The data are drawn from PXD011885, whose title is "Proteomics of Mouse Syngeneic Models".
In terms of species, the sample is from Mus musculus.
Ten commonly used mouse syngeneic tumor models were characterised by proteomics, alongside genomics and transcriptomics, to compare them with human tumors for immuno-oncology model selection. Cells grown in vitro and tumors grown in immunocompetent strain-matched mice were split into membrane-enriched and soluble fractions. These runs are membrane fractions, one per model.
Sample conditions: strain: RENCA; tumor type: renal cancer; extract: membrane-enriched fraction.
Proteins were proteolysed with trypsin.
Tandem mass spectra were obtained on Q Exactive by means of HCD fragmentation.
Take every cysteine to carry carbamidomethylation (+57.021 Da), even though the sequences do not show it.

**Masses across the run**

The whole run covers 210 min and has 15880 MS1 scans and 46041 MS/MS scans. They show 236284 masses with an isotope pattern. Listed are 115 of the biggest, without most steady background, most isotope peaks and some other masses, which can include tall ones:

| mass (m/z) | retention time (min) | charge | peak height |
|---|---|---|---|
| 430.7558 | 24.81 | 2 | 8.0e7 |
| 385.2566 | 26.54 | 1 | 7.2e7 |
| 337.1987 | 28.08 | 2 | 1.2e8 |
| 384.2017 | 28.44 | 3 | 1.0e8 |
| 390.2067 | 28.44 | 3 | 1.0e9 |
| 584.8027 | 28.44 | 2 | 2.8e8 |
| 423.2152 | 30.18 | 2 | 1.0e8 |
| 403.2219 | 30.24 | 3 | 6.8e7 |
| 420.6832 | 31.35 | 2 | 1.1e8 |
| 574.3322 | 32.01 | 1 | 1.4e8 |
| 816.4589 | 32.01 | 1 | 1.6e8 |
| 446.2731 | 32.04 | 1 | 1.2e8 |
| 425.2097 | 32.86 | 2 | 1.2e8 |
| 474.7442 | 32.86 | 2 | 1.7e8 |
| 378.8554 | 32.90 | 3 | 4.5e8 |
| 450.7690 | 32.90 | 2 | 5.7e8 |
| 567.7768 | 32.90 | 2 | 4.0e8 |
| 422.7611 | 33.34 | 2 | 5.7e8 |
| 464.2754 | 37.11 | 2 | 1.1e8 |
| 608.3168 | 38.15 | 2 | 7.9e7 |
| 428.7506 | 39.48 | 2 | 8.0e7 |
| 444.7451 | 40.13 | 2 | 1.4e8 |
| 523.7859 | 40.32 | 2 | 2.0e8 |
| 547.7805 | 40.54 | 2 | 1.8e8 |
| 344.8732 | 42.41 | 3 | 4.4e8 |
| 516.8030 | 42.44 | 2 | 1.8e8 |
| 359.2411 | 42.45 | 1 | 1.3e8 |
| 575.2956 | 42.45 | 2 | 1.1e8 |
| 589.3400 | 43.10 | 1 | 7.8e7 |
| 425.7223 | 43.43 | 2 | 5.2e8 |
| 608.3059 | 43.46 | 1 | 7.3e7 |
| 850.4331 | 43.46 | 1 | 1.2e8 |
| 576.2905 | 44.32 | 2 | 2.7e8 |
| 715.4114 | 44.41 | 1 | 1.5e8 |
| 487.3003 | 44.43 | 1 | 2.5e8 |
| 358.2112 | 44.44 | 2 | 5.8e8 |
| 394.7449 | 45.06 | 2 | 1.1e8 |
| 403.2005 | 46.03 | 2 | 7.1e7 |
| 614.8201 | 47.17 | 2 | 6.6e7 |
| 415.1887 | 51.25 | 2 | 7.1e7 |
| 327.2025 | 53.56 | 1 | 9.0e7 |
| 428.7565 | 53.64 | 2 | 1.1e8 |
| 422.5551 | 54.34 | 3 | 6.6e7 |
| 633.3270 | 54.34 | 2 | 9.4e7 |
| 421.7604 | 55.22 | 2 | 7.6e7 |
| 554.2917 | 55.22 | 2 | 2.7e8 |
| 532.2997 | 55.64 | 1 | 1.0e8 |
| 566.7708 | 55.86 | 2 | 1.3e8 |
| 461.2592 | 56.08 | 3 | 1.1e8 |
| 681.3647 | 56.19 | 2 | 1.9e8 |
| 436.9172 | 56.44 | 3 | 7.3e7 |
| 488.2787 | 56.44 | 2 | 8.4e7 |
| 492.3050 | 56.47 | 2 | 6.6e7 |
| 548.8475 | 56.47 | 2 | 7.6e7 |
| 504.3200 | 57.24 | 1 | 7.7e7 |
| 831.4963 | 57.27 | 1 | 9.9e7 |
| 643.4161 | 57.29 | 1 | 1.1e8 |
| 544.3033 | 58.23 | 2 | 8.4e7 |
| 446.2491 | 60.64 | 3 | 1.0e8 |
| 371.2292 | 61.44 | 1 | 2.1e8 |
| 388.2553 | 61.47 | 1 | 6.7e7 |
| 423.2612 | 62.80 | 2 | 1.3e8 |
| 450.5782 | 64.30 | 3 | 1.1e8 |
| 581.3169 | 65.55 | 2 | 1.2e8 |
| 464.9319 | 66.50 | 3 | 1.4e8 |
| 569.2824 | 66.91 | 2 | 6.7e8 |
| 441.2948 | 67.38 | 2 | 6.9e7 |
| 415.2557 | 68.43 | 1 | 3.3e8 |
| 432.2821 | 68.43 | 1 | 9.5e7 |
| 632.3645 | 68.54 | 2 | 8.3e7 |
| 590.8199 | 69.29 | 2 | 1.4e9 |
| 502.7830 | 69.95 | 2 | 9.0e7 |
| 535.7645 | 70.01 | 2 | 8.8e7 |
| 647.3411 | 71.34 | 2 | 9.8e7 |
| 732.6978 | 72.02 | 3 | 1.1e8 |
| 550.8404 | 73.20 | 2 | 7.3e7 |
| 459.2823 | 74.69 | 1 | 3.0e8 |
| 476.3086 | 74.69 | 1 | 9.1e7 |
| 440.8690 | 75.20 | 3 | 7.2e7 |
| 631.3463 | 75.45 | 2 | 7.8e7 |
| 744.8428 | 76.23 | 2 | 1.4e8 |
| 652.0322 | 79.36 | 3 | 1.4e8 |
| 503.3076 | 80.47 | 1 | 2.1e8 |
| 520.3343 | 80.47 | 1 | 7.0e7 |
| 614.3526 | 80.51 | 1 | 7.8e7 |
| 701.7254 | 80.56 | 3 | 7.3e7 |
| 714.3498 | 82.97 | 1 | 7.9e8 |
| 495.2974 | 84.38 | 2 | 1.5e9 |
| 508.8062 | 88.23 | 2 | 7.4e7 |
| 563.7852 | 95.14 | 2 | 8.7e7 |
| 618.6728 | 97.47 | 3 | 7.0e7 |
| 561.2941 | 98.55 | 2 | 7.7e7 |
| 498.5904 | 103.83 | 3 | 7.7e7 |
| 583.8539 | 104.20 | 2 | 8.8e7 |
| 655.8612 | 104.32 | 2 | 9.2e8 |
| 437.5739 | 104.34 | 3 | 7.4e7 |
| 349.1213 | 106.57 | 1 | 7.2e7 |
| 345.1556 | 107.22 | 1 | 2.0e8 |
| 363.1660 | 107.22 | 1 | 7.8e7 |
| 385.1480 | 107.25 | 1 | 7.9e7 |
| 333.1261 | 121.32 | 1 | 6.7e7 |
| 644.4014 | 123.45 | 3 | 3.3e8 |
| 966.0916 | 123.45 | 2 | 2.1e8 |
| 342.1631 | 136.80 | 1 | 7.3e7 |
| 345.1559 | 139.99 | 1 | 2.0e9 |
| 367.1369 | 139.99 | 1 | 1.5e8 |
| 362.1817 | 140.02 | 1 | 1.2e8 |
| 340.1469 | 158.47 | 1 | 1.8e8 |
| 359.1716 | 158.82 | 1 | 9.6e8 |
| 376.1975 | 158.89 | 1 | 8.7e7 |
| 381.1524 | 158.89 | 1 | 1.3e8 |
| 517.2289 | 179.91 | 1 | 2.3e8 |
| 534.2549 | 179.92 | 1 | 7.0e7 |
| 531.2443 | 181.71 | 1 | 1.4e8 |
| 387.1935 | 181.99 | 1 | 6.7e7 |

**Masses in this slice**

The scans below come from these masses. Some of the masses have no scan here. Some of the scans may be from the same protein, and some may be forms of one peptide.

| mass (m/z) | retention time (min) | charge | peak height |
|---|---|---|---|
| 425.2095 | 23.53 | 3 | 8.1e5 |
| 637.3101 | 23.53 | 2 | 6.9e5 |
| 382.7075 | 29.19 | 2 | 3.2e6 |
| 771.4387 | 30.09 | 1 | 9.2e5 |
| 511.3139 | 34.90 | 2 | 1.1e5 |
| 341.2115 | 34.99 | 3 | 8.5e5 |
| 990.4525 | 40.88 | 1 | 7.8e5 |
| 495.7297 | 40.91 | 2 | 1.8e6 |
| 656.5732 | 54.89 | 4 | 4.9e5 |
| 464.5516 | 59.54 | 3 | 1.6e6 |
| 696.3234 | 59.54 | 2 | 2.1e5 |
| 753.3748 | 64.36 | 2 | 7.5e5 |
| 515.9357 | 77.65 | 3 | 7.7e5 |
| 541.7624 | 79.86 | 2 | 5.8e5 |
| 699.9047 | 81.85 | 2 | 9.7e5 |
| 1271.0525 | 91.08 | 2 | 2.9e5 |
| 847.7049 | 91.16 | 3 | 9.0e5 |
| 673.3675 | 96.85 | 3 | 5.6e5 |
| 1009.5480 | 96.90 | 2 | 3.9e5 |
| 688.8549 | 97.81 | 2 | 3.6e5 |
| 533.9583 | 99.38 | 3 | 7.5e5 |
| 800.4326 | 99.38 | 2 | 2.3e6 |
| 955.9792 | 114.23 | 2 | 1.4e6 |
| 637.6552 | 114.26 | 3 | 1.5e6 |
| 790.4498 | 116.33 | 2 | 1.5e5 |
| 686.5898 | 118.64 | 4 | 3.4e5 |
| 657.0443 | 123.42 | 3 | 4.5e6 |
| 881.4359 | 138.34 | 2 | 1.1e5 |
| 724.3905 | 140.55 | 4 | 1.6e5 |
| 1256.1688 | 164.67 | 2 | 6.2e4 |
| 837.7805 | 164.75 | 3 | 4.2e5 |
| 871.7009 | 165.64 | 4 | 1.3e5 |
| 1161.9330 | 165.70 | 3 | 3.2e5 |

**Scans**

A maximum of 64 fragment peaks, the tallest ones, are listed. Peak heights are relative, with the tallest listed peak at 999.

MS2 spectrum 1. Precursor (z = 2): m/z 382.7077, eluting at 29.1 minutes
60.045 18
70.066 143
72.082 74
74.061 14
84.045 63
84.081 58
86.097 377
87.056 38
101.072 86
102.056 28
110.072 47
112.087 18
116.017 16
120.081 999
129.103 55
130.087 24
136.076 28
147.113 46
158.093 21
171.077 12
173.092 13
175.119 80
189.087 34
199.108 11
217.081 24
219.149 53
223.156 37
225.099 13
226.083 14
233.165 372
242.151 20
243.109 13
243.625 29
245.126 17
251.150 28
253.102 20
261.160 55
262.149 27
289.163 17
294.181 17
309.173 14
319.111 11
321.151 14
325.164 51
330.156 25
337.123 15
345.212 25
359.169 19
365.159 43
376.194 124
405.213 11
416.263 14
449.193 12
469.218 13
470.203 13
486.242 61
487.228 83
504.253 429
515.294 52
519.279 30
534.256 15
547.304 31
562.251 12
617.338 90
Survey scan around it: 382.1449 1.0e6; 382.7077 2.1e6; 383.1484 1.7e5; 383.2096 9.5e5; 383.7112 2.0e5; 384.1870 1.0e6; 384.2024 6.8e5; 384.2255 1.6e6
Peptide call: none found

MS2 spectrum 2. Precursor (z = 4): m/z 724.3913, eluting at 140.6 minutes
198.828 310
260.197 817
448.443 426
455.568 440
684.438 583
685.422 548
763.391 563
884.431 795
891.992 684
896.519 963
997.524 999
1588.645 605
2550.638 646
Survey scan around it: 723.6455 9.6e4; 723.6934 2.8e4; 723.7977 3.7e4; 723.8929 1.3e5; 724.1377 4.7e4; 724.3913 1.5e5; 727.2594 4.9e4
Peptide call: KPTDLDVDLLGSLLSSHGFPDPDLVLK as its M+3 isotope
Probability: 60%
Alternative assignments: none close
From: Dehydrodolichyl diphosphate synthase complex subunit Nus1 (Nus1, Q99LJ8), if the peptide is right
Fragment assignments:
260.197 → y2
684.438 → y6
896.519 → y8
884.431 → b8
997.524 → b9

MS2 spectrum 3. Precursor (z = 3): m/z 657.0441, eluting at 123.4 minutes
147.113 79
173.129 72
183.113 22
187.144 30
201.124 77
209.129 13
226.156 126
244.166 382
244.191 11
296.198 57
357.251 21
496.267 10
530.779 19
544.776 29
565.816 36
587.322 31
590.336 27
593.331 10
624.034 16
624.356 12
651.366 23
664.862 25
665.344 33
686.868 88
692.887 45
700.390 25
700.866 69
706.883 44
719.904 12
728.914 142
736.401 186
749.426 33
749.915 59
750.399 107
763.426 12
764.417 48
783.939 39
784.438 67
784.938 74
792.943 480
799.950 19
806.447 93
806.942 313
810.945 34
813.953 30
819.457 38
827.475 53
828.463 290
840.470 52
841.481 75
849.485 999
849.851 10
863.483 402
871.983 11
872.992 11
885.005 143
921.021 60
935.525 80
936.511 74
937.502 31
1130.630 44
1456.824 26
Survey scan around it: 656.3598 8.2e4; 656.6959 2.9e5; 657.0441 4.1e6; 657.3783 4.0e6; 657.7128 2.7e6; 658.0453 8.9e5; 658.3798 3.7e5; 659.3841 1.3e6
Peptide call: none found

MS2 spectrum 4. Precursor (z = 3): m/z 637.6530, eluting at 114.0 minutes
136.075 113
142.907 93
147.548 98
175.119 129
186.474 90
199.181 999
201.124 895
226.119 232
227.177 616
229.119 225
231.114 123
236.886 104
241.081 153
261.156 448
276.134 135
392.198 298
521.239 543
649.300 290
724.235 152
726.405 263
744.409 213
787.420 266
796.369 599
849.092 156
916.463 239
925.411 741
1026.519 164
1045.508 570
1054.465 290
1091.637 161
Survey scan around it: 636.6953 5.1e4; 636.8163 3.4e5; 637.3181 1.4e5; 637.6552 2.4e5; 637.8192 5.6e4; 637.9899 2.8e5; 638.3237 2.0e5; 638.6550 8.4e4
Peptide call: LILSTDTLEEFQEMNK
Probability: 99%
Alternative assignments: none close
From: Ubiquinol-cytochrome c reductase complex assembly factor 2 (Uqcc2, Q9CQY6)
Fragment assignments:
261.156 → y2
392.198 → y3
521.239 → y4
649.300 → y5
796.369 → y6
925.411 → y7
1054.465 → y8
227.177 → b2
744.409 → b7
726.405 → b7-H2O
199.181 → a2
201.124 → LS internal
276.134 → FQ internal

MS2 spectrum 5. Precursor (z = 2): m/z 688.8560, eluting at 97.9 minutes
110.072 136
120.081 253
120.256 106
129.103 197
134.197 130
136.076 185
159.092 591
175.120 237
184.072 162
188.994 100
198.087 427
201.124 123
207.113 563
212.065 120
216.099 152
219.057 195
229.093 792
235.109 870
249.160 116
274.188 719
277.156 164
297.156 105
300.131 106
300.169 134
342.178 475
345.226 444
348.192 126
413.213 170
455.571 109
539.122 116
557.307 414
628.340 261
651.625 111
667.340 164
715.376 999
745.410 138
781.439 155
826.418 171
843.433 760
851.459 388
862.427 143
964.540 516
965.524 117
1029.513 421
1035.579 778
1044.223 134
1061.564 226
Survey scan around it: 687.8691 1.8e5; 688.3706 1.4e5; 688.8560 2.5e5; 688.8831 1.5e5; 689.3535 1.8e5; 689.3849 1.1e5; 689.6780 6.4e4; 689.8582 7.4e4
Peptide call: SFIWQSAPDIGR
Probability: 99%
Alternative assignments: none close
From: Gag-Pol polyprotein (Q1KYL9)
Fragment assignments:
175.120 → y1
345.226 → y3
557.307 → y5
628.340 → y6
715.376 → y7
843.433 → y8
1029.513 → y9
235.109 → b2
348.192 → b3
413.213 → y8-H2O++
207.113 → a2
198.087 → QS-H2O internal
216.099 → QS internal
120.081 → immonium F
159.092 → immonium W

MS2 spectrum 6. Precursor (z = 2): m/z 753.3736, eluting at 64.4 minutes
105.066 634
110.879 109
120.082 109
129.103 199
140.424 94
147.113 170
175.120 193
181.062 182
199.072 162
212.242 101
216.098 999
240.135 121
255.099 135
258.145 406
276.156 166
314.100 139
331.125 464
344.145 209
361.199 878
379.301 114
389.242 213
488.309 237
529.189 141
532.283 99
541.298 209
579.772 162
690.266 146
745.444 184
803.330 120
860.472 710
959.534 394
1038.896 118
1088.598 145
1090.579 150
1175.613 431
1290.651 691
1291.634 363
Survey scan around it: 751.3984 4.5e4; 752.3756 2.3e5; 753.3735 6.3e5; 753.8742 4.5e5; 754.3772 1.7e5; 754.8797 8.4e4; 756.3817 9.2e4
Peptide call: SQDSEVDSGIVIEK
Probability: 99%
Alternative assignments: none close
From: Two pore calcium channel protein 1 (Tpcn1, Q9EQJ0)
Fragment assignments:
147.113 → y1
276.156 → y2
389.242 → y3
488.309 → y4
745.444 → y7
860.472 → y8
959.534 → y9
1088.598 → y10
1175.613 → y11
1290.651 → y12
216.098 → b2
331.125 → b3
129.103 → y1-H2O
258.145 → y2-H2O
199.072 → b2-NH3
314.100 → b3-NH3
529.189 → b5-H2O
344.145 → EVD internal

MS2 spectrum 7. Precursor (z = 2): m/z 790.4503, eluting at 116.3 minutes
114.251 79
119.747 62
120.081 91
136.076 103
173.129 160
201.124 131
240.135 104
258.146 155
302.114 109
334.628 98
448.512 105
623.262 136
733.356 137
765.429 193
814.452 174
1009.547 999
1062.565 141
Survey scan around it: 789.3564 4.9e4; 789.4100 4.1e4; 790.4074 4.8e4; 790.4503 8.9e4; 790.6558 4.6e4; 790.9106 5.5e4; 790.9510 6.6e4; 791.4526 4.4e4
Peptide call: ASVVTLPVYLNFTR
Probability: 60%
Alternative assignments: none close
From: Cytoplasmic dynein 1 heavy chain 1 (Dync1h1, Q9JHU4), if the peptide is right
Fragment assignments:
1009.547 → y8
258.146 → b3
240.135 → b3-H2O
173.129 → VT-CO internal
201.124 → VT internal
120.081 → immonium F
136.076 → immonium Y

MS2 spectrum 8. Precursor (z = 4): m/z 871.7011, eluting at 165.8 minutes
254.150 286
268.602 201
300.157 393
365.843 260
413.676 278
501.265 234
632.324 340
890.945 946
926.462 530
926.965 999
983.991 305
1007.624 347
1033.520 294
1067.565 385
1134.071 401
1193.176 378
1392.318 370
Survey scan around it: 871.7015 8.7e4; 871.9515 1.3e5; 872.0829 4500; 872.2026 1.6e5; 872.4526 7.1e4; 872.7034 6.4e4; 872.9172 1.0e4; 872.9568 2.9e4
Peptide call: LDALTTGFGFPVGAATLADEVGVDVAQHVAEDLGK
Probability: 60%
Alternative assignments: none close
From: Trifunctional enzyme subunit alpha, mitochondrial (Hadha, Q8BMS1), if the peptide is right
Fragment assignments:
632.324 → y6
1067.565 → y10
890.945 → y17++
926.462 → y18++
1033.520 → y20++
300.157 → b3
254.150 → PVG internal
926.965 → y18++ M+1

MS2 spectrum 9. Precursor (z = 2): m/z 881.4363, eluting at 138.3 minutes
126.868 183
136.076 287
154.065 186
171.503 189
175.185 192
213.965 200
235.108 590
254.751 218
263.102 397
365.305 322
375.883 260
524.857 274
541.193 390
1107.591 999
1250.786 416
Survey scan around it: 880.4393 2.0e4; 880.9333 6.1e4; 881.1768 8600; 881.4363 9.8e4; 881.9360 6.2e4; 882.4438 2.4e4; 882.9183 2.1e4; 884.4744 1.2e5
Peptide call: DFYDIYEVAALQWK as its M+1 isotope
Probability: 60%
Alternative assignments: none close
From: Two pore calcium channel protein 1 (Tpcn1, Q9EQJ0), if the peptide is right
Fragment assignments:
1107.591 → y9
263.102 → b2
541.193 → b4
235.108 → a2
136.076 → immonium Y

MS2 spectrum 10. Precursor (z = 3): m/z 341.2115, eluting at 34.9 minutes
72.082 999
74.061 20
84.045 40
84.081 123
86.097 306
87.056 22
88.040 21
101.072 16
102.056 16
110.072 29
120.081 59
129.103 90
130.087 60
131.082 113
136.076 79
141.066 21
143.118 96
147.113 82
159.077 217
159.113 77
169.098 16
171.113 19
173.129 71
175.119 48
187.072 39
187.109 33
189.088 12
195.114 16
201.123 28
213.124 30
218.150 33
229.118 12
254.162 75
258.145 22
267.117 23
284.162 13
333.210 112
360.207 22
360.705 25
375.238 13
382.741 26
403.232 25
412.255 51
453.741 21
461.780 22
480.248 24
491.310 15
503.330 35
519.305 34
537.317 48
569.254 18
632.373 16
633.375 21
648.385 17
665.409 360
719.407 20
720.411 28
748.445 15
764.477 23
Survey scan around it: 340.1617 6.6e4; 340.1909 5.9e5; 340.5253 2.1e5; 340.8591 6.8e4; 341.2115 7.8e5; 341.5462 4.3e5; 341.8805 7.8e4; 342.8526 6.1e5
Peptide call: VSAVPRPPAK
Probability: 99%
Alternative assignments: none close
From: Translocating chain-associated membrane protein 2 (Tram2, Q924Z5)
Fragment assignments:
147.113 → y1
74.061 → y1++
218.150 → y2
412.255 → y4
665.409 → y6
333.210 → y6++
764.477 → y7
382.741 → y7++
461.780 → y9++
187.109 → b2
258.145 → b3
129.103 → y1-H2O
130.087 → y1-NH3
201.123 → y2-NH3
648.385 → y6-NH3
169.098 → b2-H2O
159.113 → a2
131.082 → SA-CO internal
141.066 → SA-H2O internal
143.118 → AV-CO internal
159.077 → SA internal
171.113 → AV internal
195.114 → PP internal
254.162 → PR internal
519.305 → PRPPA internal
72.082 → immonium V
84.081 → immonium K-NH3

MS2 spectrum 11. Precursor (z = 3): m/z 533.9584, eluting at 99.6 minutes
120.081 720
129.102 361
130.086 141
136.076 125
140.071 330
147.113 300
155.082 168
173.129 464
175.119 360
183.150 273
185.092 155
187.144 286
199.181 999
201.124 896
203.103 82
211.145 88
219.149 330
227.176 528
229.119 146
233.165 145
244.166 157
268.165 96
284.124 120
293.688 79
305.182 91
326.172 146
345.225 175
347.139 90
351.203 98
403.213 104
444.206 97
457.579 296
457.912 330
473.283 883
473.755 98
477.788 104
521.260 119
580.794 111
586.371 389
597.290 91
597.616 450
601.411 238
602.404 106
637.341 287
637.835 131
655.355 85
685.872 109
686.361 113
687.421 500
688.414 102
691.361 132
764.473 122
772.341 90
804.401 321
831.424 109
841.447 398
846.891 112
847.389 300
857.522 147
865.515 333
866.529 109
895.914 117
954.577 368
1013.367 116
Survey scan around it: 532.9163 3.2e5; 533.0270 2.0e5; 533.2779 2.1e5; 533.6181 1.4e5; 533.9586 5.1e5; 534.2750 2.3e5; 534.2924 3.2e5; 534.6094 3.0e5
Peptide call: DLNTMAPGLTIQAVR
Probability: 99%
Alternative assignments: none close
From: Erlin-1 (Erlin1, Q91X78)
Fragment assignments:
175.119 → y1
345.225 → y3
473.283 → y4
586.371 → y5
293.688 → y5++
687.421 → y6
857.522 → y8
954.577 → y9
477.788 → y9++
229.119 → b2
444.206 → b4
201.124 → a2
268.165 → PGL internal
347.139 → NTM internal

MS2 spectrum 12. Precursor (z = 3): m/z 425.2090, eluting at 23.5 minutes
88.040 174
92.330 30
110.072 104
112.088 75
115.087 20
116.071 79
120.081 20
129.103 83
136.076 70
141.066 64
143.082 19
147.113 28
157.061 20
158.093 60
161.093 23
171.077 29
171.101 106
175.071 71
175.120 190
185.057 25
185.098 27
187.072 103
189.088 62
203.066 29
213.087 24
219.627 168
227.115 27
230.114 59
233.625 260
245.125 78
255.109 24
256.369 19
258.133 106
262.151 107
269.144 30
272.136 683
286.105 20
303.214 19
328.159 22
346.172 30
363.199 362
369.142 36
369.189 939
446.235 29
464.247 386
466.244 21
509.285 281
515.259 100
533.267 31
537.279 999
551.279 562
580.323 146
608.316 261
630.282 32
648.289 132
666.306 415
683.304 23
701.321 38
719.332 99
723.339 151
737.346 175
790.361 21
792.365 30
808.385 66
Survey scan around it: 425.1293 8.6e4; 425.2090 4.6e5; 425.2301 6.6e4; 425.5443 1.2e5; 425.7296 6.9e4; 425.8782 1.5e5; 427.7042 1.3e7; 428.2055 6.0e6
Peptide call: RDPPAADSTTSR
Probability: 90%
Alternative assignments: none close
From: Gag-Pol polyprotein (Q1KYL9)
Fragment assignments:
175.120 → y1
262.151 → y2
363.199 → y3
464.247 → y4
551.279 → y5
666.306 → y6
737.346 → y7
808.385 → y8
272.136 → b2
369.189 → b3
185.098 → b3++
466.244 → b4
233.625 → b4++
537.279 → b5
269.144 → b5++
608.316 → b6
723.339 → b7
158.093 → y1-NH3
245.125 → y2-NH3
346.172 → y3-NH3
446.235 → y4-H2O
533.267 → y5-H2O
719.332 → y7-H2O
255.109 → b2-NH3
792.365 → b8-H2O
509.285 → a5
580.323 → a6
115.087 → AA-CO internal
143.082 → AA internal
161.093 → ST-CO internal
171.077 → ST-H2O internal
175.071 → DS-CO internal
185.057 → DS-H2O internal
187.072 → AD internal
189.088 → ST internal
203.066 → DS internal
213.087 → DP internal
88.040 → immonium D
112.088 → immonium R-NH3

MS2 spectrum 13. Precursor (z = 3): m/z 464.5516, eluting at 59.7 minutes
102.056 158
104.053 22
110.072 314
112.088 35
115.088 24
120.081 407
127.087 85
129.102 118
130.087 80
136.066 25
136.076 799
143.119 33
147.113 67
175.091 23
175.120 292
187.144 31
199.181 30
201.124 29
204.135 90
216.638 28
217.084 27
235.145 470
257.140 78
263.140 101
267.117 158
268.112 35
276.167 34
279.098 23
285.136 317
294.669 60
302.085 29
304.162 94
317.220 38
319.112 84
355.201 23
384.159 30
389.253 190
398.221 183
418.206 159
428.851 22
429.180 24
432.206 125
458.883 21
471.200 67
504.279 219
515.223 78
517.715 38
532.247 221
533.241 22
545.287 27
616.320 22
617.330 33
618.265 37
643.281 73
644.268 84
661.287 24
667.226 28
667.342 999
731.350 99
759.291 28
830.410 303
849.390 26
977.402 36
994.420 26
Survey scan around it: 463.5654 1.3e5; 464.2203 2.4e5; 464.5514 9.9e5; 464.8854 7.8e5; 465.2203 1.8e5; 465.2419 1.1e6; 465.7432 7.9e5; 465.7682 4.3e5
Peptide call: LFHFADENNER
Probability: 99%
Alternative assignments: none close
From: Translocating chain-associated membrane protein 2 (Tram2, Q924Z5)
Fragment assignments:
175.120 → y1
304.162 → y2
418.206 → y3
532.247 → y4
661.287 → y5
994.420 → y8
398.221 → b3
545.287 → b4
616.320 → b5
731.350 → b6
515.223 → y4-NH3
643.281 → y5-H2O
644.268 → y5-NH3
759.291 → y6-NH3
977.402 → y8-NH3
432.206 → FHF internal
471.200 → HFAD internal
102.056 → immonium E
110.072 → immonium H
112.088 → immonium R-NH3
120.081 → immonium F

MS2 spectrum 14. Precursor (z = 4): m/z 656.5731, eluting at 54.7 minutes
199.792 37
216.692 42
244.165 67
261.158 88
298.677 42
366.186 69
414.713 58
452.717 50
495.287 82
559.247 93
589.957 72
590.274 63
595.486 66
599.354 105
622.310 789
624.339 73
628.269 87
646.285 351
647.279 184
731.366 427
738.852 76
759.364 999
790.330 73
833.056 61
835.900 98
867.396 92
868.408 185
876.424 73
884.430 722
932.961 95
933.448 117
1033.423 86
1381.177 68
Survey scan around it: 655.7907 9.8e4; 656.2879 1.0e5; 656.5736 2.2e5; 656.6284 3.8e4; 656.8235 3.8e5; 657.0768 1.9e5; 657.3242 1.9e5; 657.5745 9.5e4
Peptide call: TGREDSLPPEEAREPSGESPIQNK
Probability: 90%
Alternative assignments: none close
From: Erlin-1 (Erlin1, Q91X78)
Fragment assignments:
261.158 → y2
599.354 → y5
835.900 → y15++
884.430 → y16++
589.957 → y16+++
932.961 → y17++
622.310 → y17+++
559.247 → b5
646.285 → b6
759.364 → b7
876.424 → b16++
628.269 → b6-H2O
867.396 → b16-H2O++
731.366 → a7

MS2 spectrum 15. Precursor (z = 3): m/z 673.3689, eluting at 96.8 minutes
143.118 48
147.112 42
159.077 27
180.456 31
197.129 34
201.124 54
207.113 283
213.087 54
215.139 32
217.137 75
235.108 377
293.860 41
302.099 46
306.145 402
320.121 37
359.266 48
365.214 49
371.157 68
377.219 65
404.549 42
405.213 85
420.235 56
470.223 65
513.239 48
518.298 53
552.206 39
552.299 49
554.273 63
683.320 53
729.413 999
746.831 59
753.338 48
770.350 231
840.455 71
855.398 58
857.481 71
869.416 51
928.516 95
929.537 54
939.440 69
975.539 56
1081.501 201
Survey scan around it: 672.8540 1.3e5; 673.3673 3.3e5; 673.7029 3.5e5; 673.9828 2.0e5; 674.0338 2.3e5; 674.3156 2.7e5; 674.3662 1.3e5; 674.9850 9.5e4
Peptide call: AYAVILTTGEAAQPSADVLK
Probability: 90%
Alternative assignments: none close
From: Receptor-type tyrosine-protein phosphatase eta (Ptprj, Q64455)
Fragment assignments:
147.112 → y1
359.266 → y3
729.413 → y7
365.214 → y7++
857.481 → y8
928.516 → y9
235.108 → b2
306.145 → b3
405.213 → b4
518.298 → b5
840.455 → y8-NH3
420.235 → y8-H2O++
207.113 → a2
377.219 → a4
159.077 → TG internal
197.129 → LT-H2O internal
215.139 → LT internal
371.157 → PSAD internal
470.223 → PSADV internal

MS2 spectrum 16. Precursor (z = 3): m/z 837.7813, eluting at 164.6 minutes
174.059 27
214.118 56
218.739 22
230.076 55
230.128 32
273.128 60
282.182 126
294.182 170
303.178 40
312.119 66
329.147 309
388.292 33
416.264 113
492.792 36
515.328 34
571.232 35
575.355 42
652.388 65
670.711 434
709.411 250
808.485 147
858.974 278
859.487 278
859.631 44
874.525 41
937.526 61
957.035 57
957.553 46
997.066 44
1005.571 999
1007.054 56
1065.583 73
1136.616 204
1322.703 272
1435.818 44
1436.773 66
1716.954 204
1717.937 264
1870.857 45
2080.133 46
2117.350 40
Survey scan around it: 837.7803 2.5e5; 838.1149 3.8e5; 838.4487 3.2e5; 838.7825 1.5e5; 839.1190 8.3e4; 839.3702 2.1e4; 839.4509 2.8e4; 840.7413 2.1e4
Peptide call: (ac)-MVNDPPVPALLWAQEVGHVLAGR
Probability: 99%
Alternative assignments: none close
From: Seipin (Bscl2, Q9Z2E9)
Fragment assignments:
303.178 → y3
416.264 → y4
515.328 → y5
652.388 → y6
709.411 → y7
808.485 → y8
937.526 → y9
1065.583 → y10
1136.616 → y11
1322.703 → y12
1716.954 → y16
858.974 → y16++
957.035 → y18++
1005.571 → y19++
174.059 → b1
273.128 → b2
997.066 → y19-NH3++
214.118 → VN internal
230.076 → ND internal
282.182 → PAL internal
294.182 → PPV internal
329.147 → VND internal
575.355 → PPVPAL internal

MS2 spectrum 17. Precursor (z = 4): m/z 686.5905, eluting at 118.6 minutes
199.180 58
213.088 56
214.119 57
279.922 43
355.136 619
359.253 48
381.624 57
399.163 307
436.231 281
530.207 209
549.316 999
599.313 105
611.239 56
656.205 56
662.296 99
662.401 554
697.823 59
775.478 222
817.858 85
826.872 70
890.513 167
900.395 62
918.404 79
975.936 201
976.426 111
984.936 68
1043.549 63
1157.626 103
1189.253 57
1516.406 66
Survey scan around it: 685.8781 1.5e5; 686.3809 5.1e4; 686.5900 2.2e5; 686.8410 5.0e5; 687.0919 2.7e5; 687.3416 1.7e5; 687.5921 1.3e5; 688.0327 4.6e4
Peptide call: QFHFTSWPDHGVPDTTDLLINFR
Probability: 60%
Alternative assignments: none close
From: Receptor-type tyrosine-protein phosphatase eta (Ptprj, Q64455), if the peptide is right
Fragment assignments:
436.231 → y3
549.316 → y4
662.401 → y5
775.478 → y6
890.513 → y7
984.936 → b17++
817.858 → b14-NH3++
976.426 → b17-NH3++
213.088 → PD internal
530.207 → PDTTD internal

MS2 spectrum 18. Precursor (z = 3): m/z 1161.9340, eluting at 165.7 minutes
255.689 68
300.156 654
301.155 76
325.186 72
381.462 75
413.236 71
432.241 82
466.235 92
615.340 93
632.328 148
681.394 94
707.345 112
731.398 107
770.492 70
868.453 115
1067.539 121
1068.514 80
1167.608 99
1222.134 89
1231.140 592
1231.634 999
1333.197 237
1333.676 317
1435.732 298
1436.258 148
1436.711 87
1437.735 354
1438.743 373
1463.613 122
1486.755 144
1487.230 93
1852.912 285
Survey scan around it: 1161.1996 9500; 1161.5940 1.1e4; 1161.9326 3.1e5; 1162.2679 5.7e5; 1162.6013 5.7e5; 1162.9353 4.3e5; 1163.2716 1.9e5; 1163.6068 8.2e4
Peptide call: LDALTTGFGFPVGAATLADEVGVDVAQHVAEDLGK
Probability: 90%
Alternative assignments: none close
From: Trifunctional enzyme subunit alpha, mitochondrial (Hadha, Q8BMS1)
Fragment assignments:
432.241 → y4
632.328 → y6
731.398 → y7
868.453 → y8
1067.539 → y10
1437.735 → y14
1231.140 → y25++
1333.197 → y27++
300.156 → b3
413.236 → b4
615.340 → b6
1222.134 → y25-H2O++
325.186 → PVGA internal
1231.634 → y25++ M+1
1438.743 → y14 M+1

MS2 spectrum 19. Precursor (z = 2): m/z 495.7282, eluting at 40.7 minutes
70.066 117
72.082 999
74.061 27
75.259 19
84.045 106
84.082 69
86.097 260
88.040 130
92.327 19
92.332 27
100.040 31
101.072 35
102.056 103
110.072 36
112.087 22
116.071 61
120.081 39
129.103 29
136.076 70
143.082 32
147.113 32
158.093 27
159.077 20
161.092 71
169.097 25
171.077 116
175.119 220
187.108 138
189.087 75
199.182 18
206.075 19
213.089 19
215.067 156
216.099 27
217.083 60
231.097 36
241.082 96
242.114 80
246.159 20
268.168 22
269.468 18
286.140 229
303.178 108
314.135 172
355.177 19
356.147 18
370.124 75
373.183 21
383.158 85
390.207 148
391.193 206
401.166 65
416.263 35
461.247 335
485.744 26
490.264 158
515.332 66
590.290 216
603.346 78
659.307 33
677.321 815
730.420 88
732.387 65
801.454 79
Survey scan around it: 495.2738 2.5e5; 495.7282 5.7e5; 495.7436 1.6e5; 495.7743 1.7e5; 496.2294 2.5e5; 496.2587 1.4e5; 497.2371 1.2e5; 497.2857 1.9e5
Peptide call: (ac)-GDVSEASGAR
Probability: 99%
Alternative assignments: none close
From: a variant or close relative of Gag-Pol polyprotein (Q1KYL9)
Fragment assignments:
175.119 → y1
246.159 → y2
303.178 → y3
390.207 → y4
461.247 → y5
590.290 → y6
677.321 → y7
100.040 → b1
215.067 → b2
314.135 → b3
401.166 → b4
158.093 → y1-NH3
373.183 → y4-NH3
659.307 → y7-H2O
383.158 → b4-H2O
286.140 → a3
159.077 → AS internal
169.097 → VS-H2O internal
187.108 → VS internal
189.087 → SE-CO internal
216.099 → ASG internal
217.083 → SE internal
72.082 → immonium V
84.045 → immonium E-H2O
88.040 → immonium D
102.056 → immonium E
112.087 → immonium R-NH3

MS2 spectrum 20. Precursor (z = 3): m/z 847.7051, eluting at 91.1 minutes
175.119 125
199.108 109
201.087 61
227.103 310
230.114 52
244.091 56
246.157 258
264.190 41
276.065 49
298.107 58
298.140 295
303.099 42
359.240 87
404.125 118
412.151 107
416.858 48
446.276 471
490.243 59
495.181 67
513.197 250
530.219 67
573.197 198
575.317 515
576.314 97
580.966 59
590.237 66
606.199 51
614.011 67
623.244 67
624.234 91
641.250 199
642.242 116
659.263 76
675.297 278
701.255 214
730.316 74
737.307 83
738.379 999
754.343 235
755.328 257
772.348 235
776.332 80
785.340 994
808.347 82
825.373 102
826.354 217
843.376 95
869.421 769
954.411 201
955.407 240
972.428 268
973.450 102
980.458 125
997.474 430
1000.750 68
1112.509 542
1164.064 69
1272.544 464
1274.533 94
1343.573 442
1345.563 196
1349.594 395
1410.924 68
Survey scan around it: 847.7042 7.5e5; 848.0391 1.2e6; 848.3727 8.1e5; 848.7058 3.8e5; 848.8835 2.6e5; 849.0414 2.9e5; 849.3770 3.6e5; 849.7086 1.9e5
Peptide call: EGENTQIAEPEACDQMYESLAR
Probability: 99%
Alternative assignments: none close
From: Ubiquinol-cytochrome c reductase complex assembly factor 2 (Uqcc2, Q9CQY6)
Fragment assignments:
175.119 → y1
246.157 → y2
359.240 → y3
446.276 → y4
575.317 → y5
738.379 → y6
869.421 → y7
997.474 → y8
1112.509 → y9
1272.544 → y10
1343.573 → y11
785.340 → y13++
659.263 → b6
772.348 → b7
843.376 → b8
972.428 → b9
980.458 → y8-NH3
490.243 → y8-H2O++
776.332 → y13-H2O++
298.107 → b3-H2O
412.151 → b4-H2O
513.197 → b5-H2O
641.250 → b6-H2O
642.242 → b6-NH3
754.343 → b7-H2O
755.328 → b7-NH3
825.373 → b8-H2O
826.354 → b8-NH3
954.411 → b9-H2O
955.407 → b9-NH3
199.108 → EP-CO internal
201.087 → AE internal
227.103 → EP internal
230.114 → TQ internal
244.091 → EN internal
276.065 → CD internal
298.140 → AEP internal
404.125 → CDQ internal
573.197 → PEACD internal
701.255 → PEACDQ internal

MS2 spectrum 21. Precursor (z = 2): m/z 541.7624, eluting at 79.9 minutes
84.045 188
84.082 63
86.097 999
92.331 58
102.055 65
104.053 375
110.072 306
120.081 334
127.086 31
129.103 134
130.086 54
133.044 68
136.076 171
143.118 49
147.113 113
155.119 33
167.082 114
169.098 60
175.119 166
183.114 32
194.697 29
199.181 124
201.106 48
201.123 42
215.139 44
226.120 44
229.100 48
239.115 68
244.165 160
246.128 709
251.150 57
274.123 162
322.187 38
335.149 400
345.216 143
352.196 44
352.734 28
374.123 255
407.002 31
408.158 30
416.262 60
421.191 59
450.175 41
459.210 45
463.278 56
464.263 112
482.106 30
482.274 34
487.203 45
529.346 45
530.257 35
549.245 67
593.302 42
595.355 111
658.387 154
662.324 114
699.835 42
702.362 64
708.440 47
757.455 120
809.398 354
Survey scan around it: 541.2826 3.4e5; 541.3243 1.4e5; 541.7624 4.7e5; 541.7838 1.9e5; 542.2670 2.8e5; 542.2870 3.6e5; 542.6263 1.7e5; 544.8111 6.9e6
Peptide call: CIFLVDCR
Probability: 99%
Alternative assignments: none close
From: Two pore calcium channel protein 1 (Tpcn1, Q9EQJ0)
Fragment assignments:
175.119 → y1
335.149 → y2
450.175 → y3
549.245 → y4
662.324 → y5
809.398 → y6
274.123 → b2
421.191 → b3
133.044 → a1
246.128 → a2
86.097 → immonium L/I
120.081 → immonium F

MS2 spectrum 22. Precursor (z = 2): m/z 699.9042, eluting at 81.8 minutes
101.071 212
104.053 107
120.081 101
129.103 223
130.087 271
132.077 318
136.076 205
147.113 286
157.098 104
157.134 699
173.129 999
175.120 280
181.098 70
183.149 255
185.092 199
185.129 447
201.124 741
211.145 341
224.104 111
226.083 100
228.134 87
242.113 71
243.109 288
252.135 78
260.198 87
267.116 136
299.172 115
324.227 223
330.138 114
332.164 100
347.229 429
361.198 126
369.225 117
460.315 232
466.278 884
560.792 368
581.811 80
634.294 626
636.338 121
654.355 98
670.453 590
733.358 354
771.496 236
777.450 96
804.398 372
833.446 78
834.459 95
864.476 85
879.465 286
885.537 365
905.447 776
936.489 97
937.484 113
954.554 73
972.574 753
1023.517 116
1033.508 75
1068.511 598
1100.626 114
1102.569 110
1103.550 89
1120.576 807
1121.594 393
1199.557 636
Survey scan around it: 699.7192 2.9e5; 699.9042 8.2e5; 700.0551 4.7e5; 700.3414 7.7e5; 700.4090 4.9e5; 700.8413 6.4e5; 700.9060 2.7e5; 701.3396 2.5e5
Peptide call: ALNQSNTPLLSLK
Probability: 99%
Alternative assignments: none close
From: Two pore calcium channel protein 1 (Tpcn1, Q9EQJ0)
Fragment assignments:
147.113 → y1
260.198 → y2
347.229 → y3
460.315 → y4
670.453 → y6
771.496 → y7
885.537 → y8
972.574 → y9
1100.626 → y10
185.129 → b2
299.172 → b3
129.103 → y1-H2O
130.087 → y1-NH3
954.554 → y9-H2O
1121.594 → b11-H2O
157.134 → a2
324.227 → PLL internal
101.071 → immonium Q
Probably co-isolated: TVMYTAVGSEWR (2+, m/z 700.34): y1 175.120, b2 201.124, b3 332.164, y2 361.198, y5 634.294, y7 804.398, y8 905.447, y9 1068.511, y10 1199.557

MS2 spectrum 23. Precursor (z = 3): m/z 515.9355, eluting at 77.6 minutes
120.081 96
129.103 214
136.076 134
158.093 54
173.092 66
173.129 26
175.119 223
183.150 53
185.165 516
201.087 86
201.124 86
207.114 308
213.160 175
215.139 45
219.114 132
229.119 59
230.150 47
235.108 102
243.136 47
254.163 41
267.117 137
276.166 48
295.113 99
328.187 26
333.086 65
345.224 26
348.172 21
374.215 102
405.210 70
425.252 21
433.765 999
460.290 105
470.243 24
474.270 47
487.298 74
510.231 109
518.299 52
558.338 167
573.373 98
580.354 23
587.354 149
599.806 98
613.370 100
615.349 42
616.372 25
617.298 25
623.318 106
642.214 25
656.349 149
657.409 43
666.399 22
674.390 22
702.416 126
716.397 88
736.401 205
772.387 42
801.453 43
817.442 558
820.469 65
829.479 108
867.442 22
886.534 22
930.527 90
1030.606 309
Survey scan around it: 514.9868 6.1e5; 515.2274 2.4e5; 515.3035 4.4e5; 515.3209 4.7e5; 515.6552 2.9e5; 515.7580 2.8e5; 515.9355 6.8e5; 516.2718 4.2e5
Peptide call: SFLCGDPRPELVR
Probability: 90%
Alternative assignments: none close
From: Solute carrier family 15 member 4 (Slc15a4, Q91W98)
Fragment assignments:
175.119 → y1
613.370 → y5
433.765 → y7++
599.806 → y10++
656.349 → y11++
235.108 → b2
158.093 → y1-NH3
425.252 → y7-NH3++
207.114 → a2
333.086 → CGD internal
120.081 → immonium F
Probably co-isolated: VLDELTLAR (2+, m/z 515.30): b2 213.160, b3 328.187, y4 460.290, y5 573.373, y6 702.416, y7 817.442, y8 930.527

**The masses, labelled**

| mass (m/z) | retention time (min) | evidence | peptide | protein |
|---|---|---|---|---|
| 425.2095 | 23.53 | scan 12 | RDPPAADSTTSR | Gag-Pol polyprotein (Q1KYL9) |
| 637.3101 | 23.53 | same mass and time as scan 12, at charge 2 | RDPPAADSTTSR | Gag-Pol polyprotein (Q1KYL9) |
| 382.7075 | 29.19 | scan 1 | unknown | - |
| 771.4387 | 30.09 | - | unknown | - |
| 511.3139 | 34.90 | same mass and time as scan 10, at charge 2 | VSAVPRPPAK | Tram2 |
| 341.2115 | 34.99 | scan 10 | VSAVPRPPAK | Tram2 |
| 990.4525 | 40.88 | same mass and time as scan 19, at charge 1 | (ac)-GDVSEASGAR | a variant or close relative of Gag-Pol polyprotein (Q1KYL9) |
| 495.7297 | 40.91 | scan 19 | (ac)-GDVSEASGAR | a variant or close relative of Gag-Pol polyprotein (Q1KYL9) |
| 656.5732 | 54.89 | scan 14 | TGREDSLPPEEAREPSGESPIQNK | Erlin1 |
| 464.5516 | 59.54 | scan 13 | LFHFADENNER | Tram2 |
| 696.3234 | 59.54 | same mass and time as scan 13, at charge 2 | LFHFADENNER | Tram2 |
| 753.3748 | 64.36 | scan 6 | SQDSEVDSGIVIEK | Tpcn1 |
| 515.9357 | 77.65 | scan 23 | SFLCGDPRPELVR | Slc15a4 |
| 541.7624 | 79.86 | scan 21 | CIFLVDCR | Tpcn1 |
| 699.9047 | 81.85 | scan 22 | ALNQSNTPLLSLK | Tpcn1 |
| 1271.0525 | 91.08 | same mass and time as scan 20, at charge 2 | EGENTQIAEPEACDQMYESLAR | Uqcc2 |
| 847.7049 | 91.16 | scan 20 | EGENTQIAEPEACDQMYESLAR | Uqcc2 |
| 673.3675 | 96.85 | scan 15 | AYAVILTTGEAAQPSADVLK | Ptprj |
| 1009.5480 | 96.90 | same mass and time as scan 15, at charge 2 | AYAVILTTGEAAQPSADVLK | Ptprj |
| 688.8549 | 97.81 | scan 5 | SFIWQSAPDIGR | Gag-Pol polyprotein (Q1KYL9) |
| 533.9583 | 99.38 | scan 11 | DLNTMAPGLTIQAVR | Erlin1 |
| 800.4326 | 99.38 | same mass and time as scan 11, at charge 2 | DLNTMAPGLTIQAVR | Erlin1 |
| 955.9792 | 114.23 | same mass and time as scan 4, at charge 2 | LILSTDTLEEFQEMNK | Uqcc2 |
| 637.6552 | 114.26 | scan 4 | LILSTDTLEEFQEMNK | Uqcc2 |
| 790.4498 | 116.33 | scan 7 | ASVVTLPVYLNFTR (uncertain) | Dync1h1, if the peptide is right |
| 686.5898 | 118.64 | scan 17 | QFHFTSWPDHGVPDTTDLLINFR (uncertain) | Ptprj, if the peptide is right |
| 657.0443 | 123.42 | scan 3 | unknown | - |
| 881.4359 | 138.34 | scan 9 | DFYDIYEVAALQWK as its M+1 isotope (uncertain) | Tpcn1, if the peptide is right |
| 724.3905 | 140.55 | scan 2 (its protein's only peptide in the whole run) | KPTDLDVDLLGSLLSSHGFPDPDLVLK as its M+3 isotope (uncertain) | Nus1, if the peptide is right (rests on one peptide) |
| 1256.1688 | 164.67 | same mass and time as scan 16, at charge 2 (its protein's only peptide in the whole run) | (ac)-MVNDPPVPALLWAQEVGHVLAGR | Bscl2 (rests on one peptide) |
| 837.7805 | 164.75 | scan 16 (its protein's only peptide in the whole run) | (ac)-MVNDPPVPALLWAQEVGHVLAGR | Bscl2 (rests on one peptide) |
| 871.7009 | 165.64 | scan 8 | LDALTTGFGFPVGAATLADEVGVDVAQHVAEDLGK (uncertain) | Hadha, if the peptide is right |
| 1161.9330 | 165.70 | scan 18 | LDALTTGFGFPVGAATLADEVGVDVAQHVAEDLGK | Hadha |

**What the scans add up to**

- Scans 4 and 20: 2 peptides of Ubiquinol-cytochrome c reductase complex assembly factor 2 (Uqcc2, Q9CQY6). These scans cover residues 41-62 and 90-105 of its 136 residues.
- Scans 5, 12 and 19: 3 peptides of Gag-Pol polyprotein (Q1KYL9) or of its close relatives.
- Scans 6, 21 and 22: 3 peptides of Two pore calcium channel protein 1 (Tpcn1, Q9EQJ0). These scans cover residues 207-214, 386-398 and 701-714 of its 817 residues. Scan 9 may belong here too.
- Scans 10 and 13: 2 peptides of Translocating chain-associated membrane protein 2 (Tram2, Q924Z5). These scans cover residues 233-243 and 331-340 of its 370 residues.
- Scans 11 and 14: 2 peptides of Erlin-1 (Erlin1, Q91X78). These scans cover residues 157-171 and 321-344 of its 348 residues.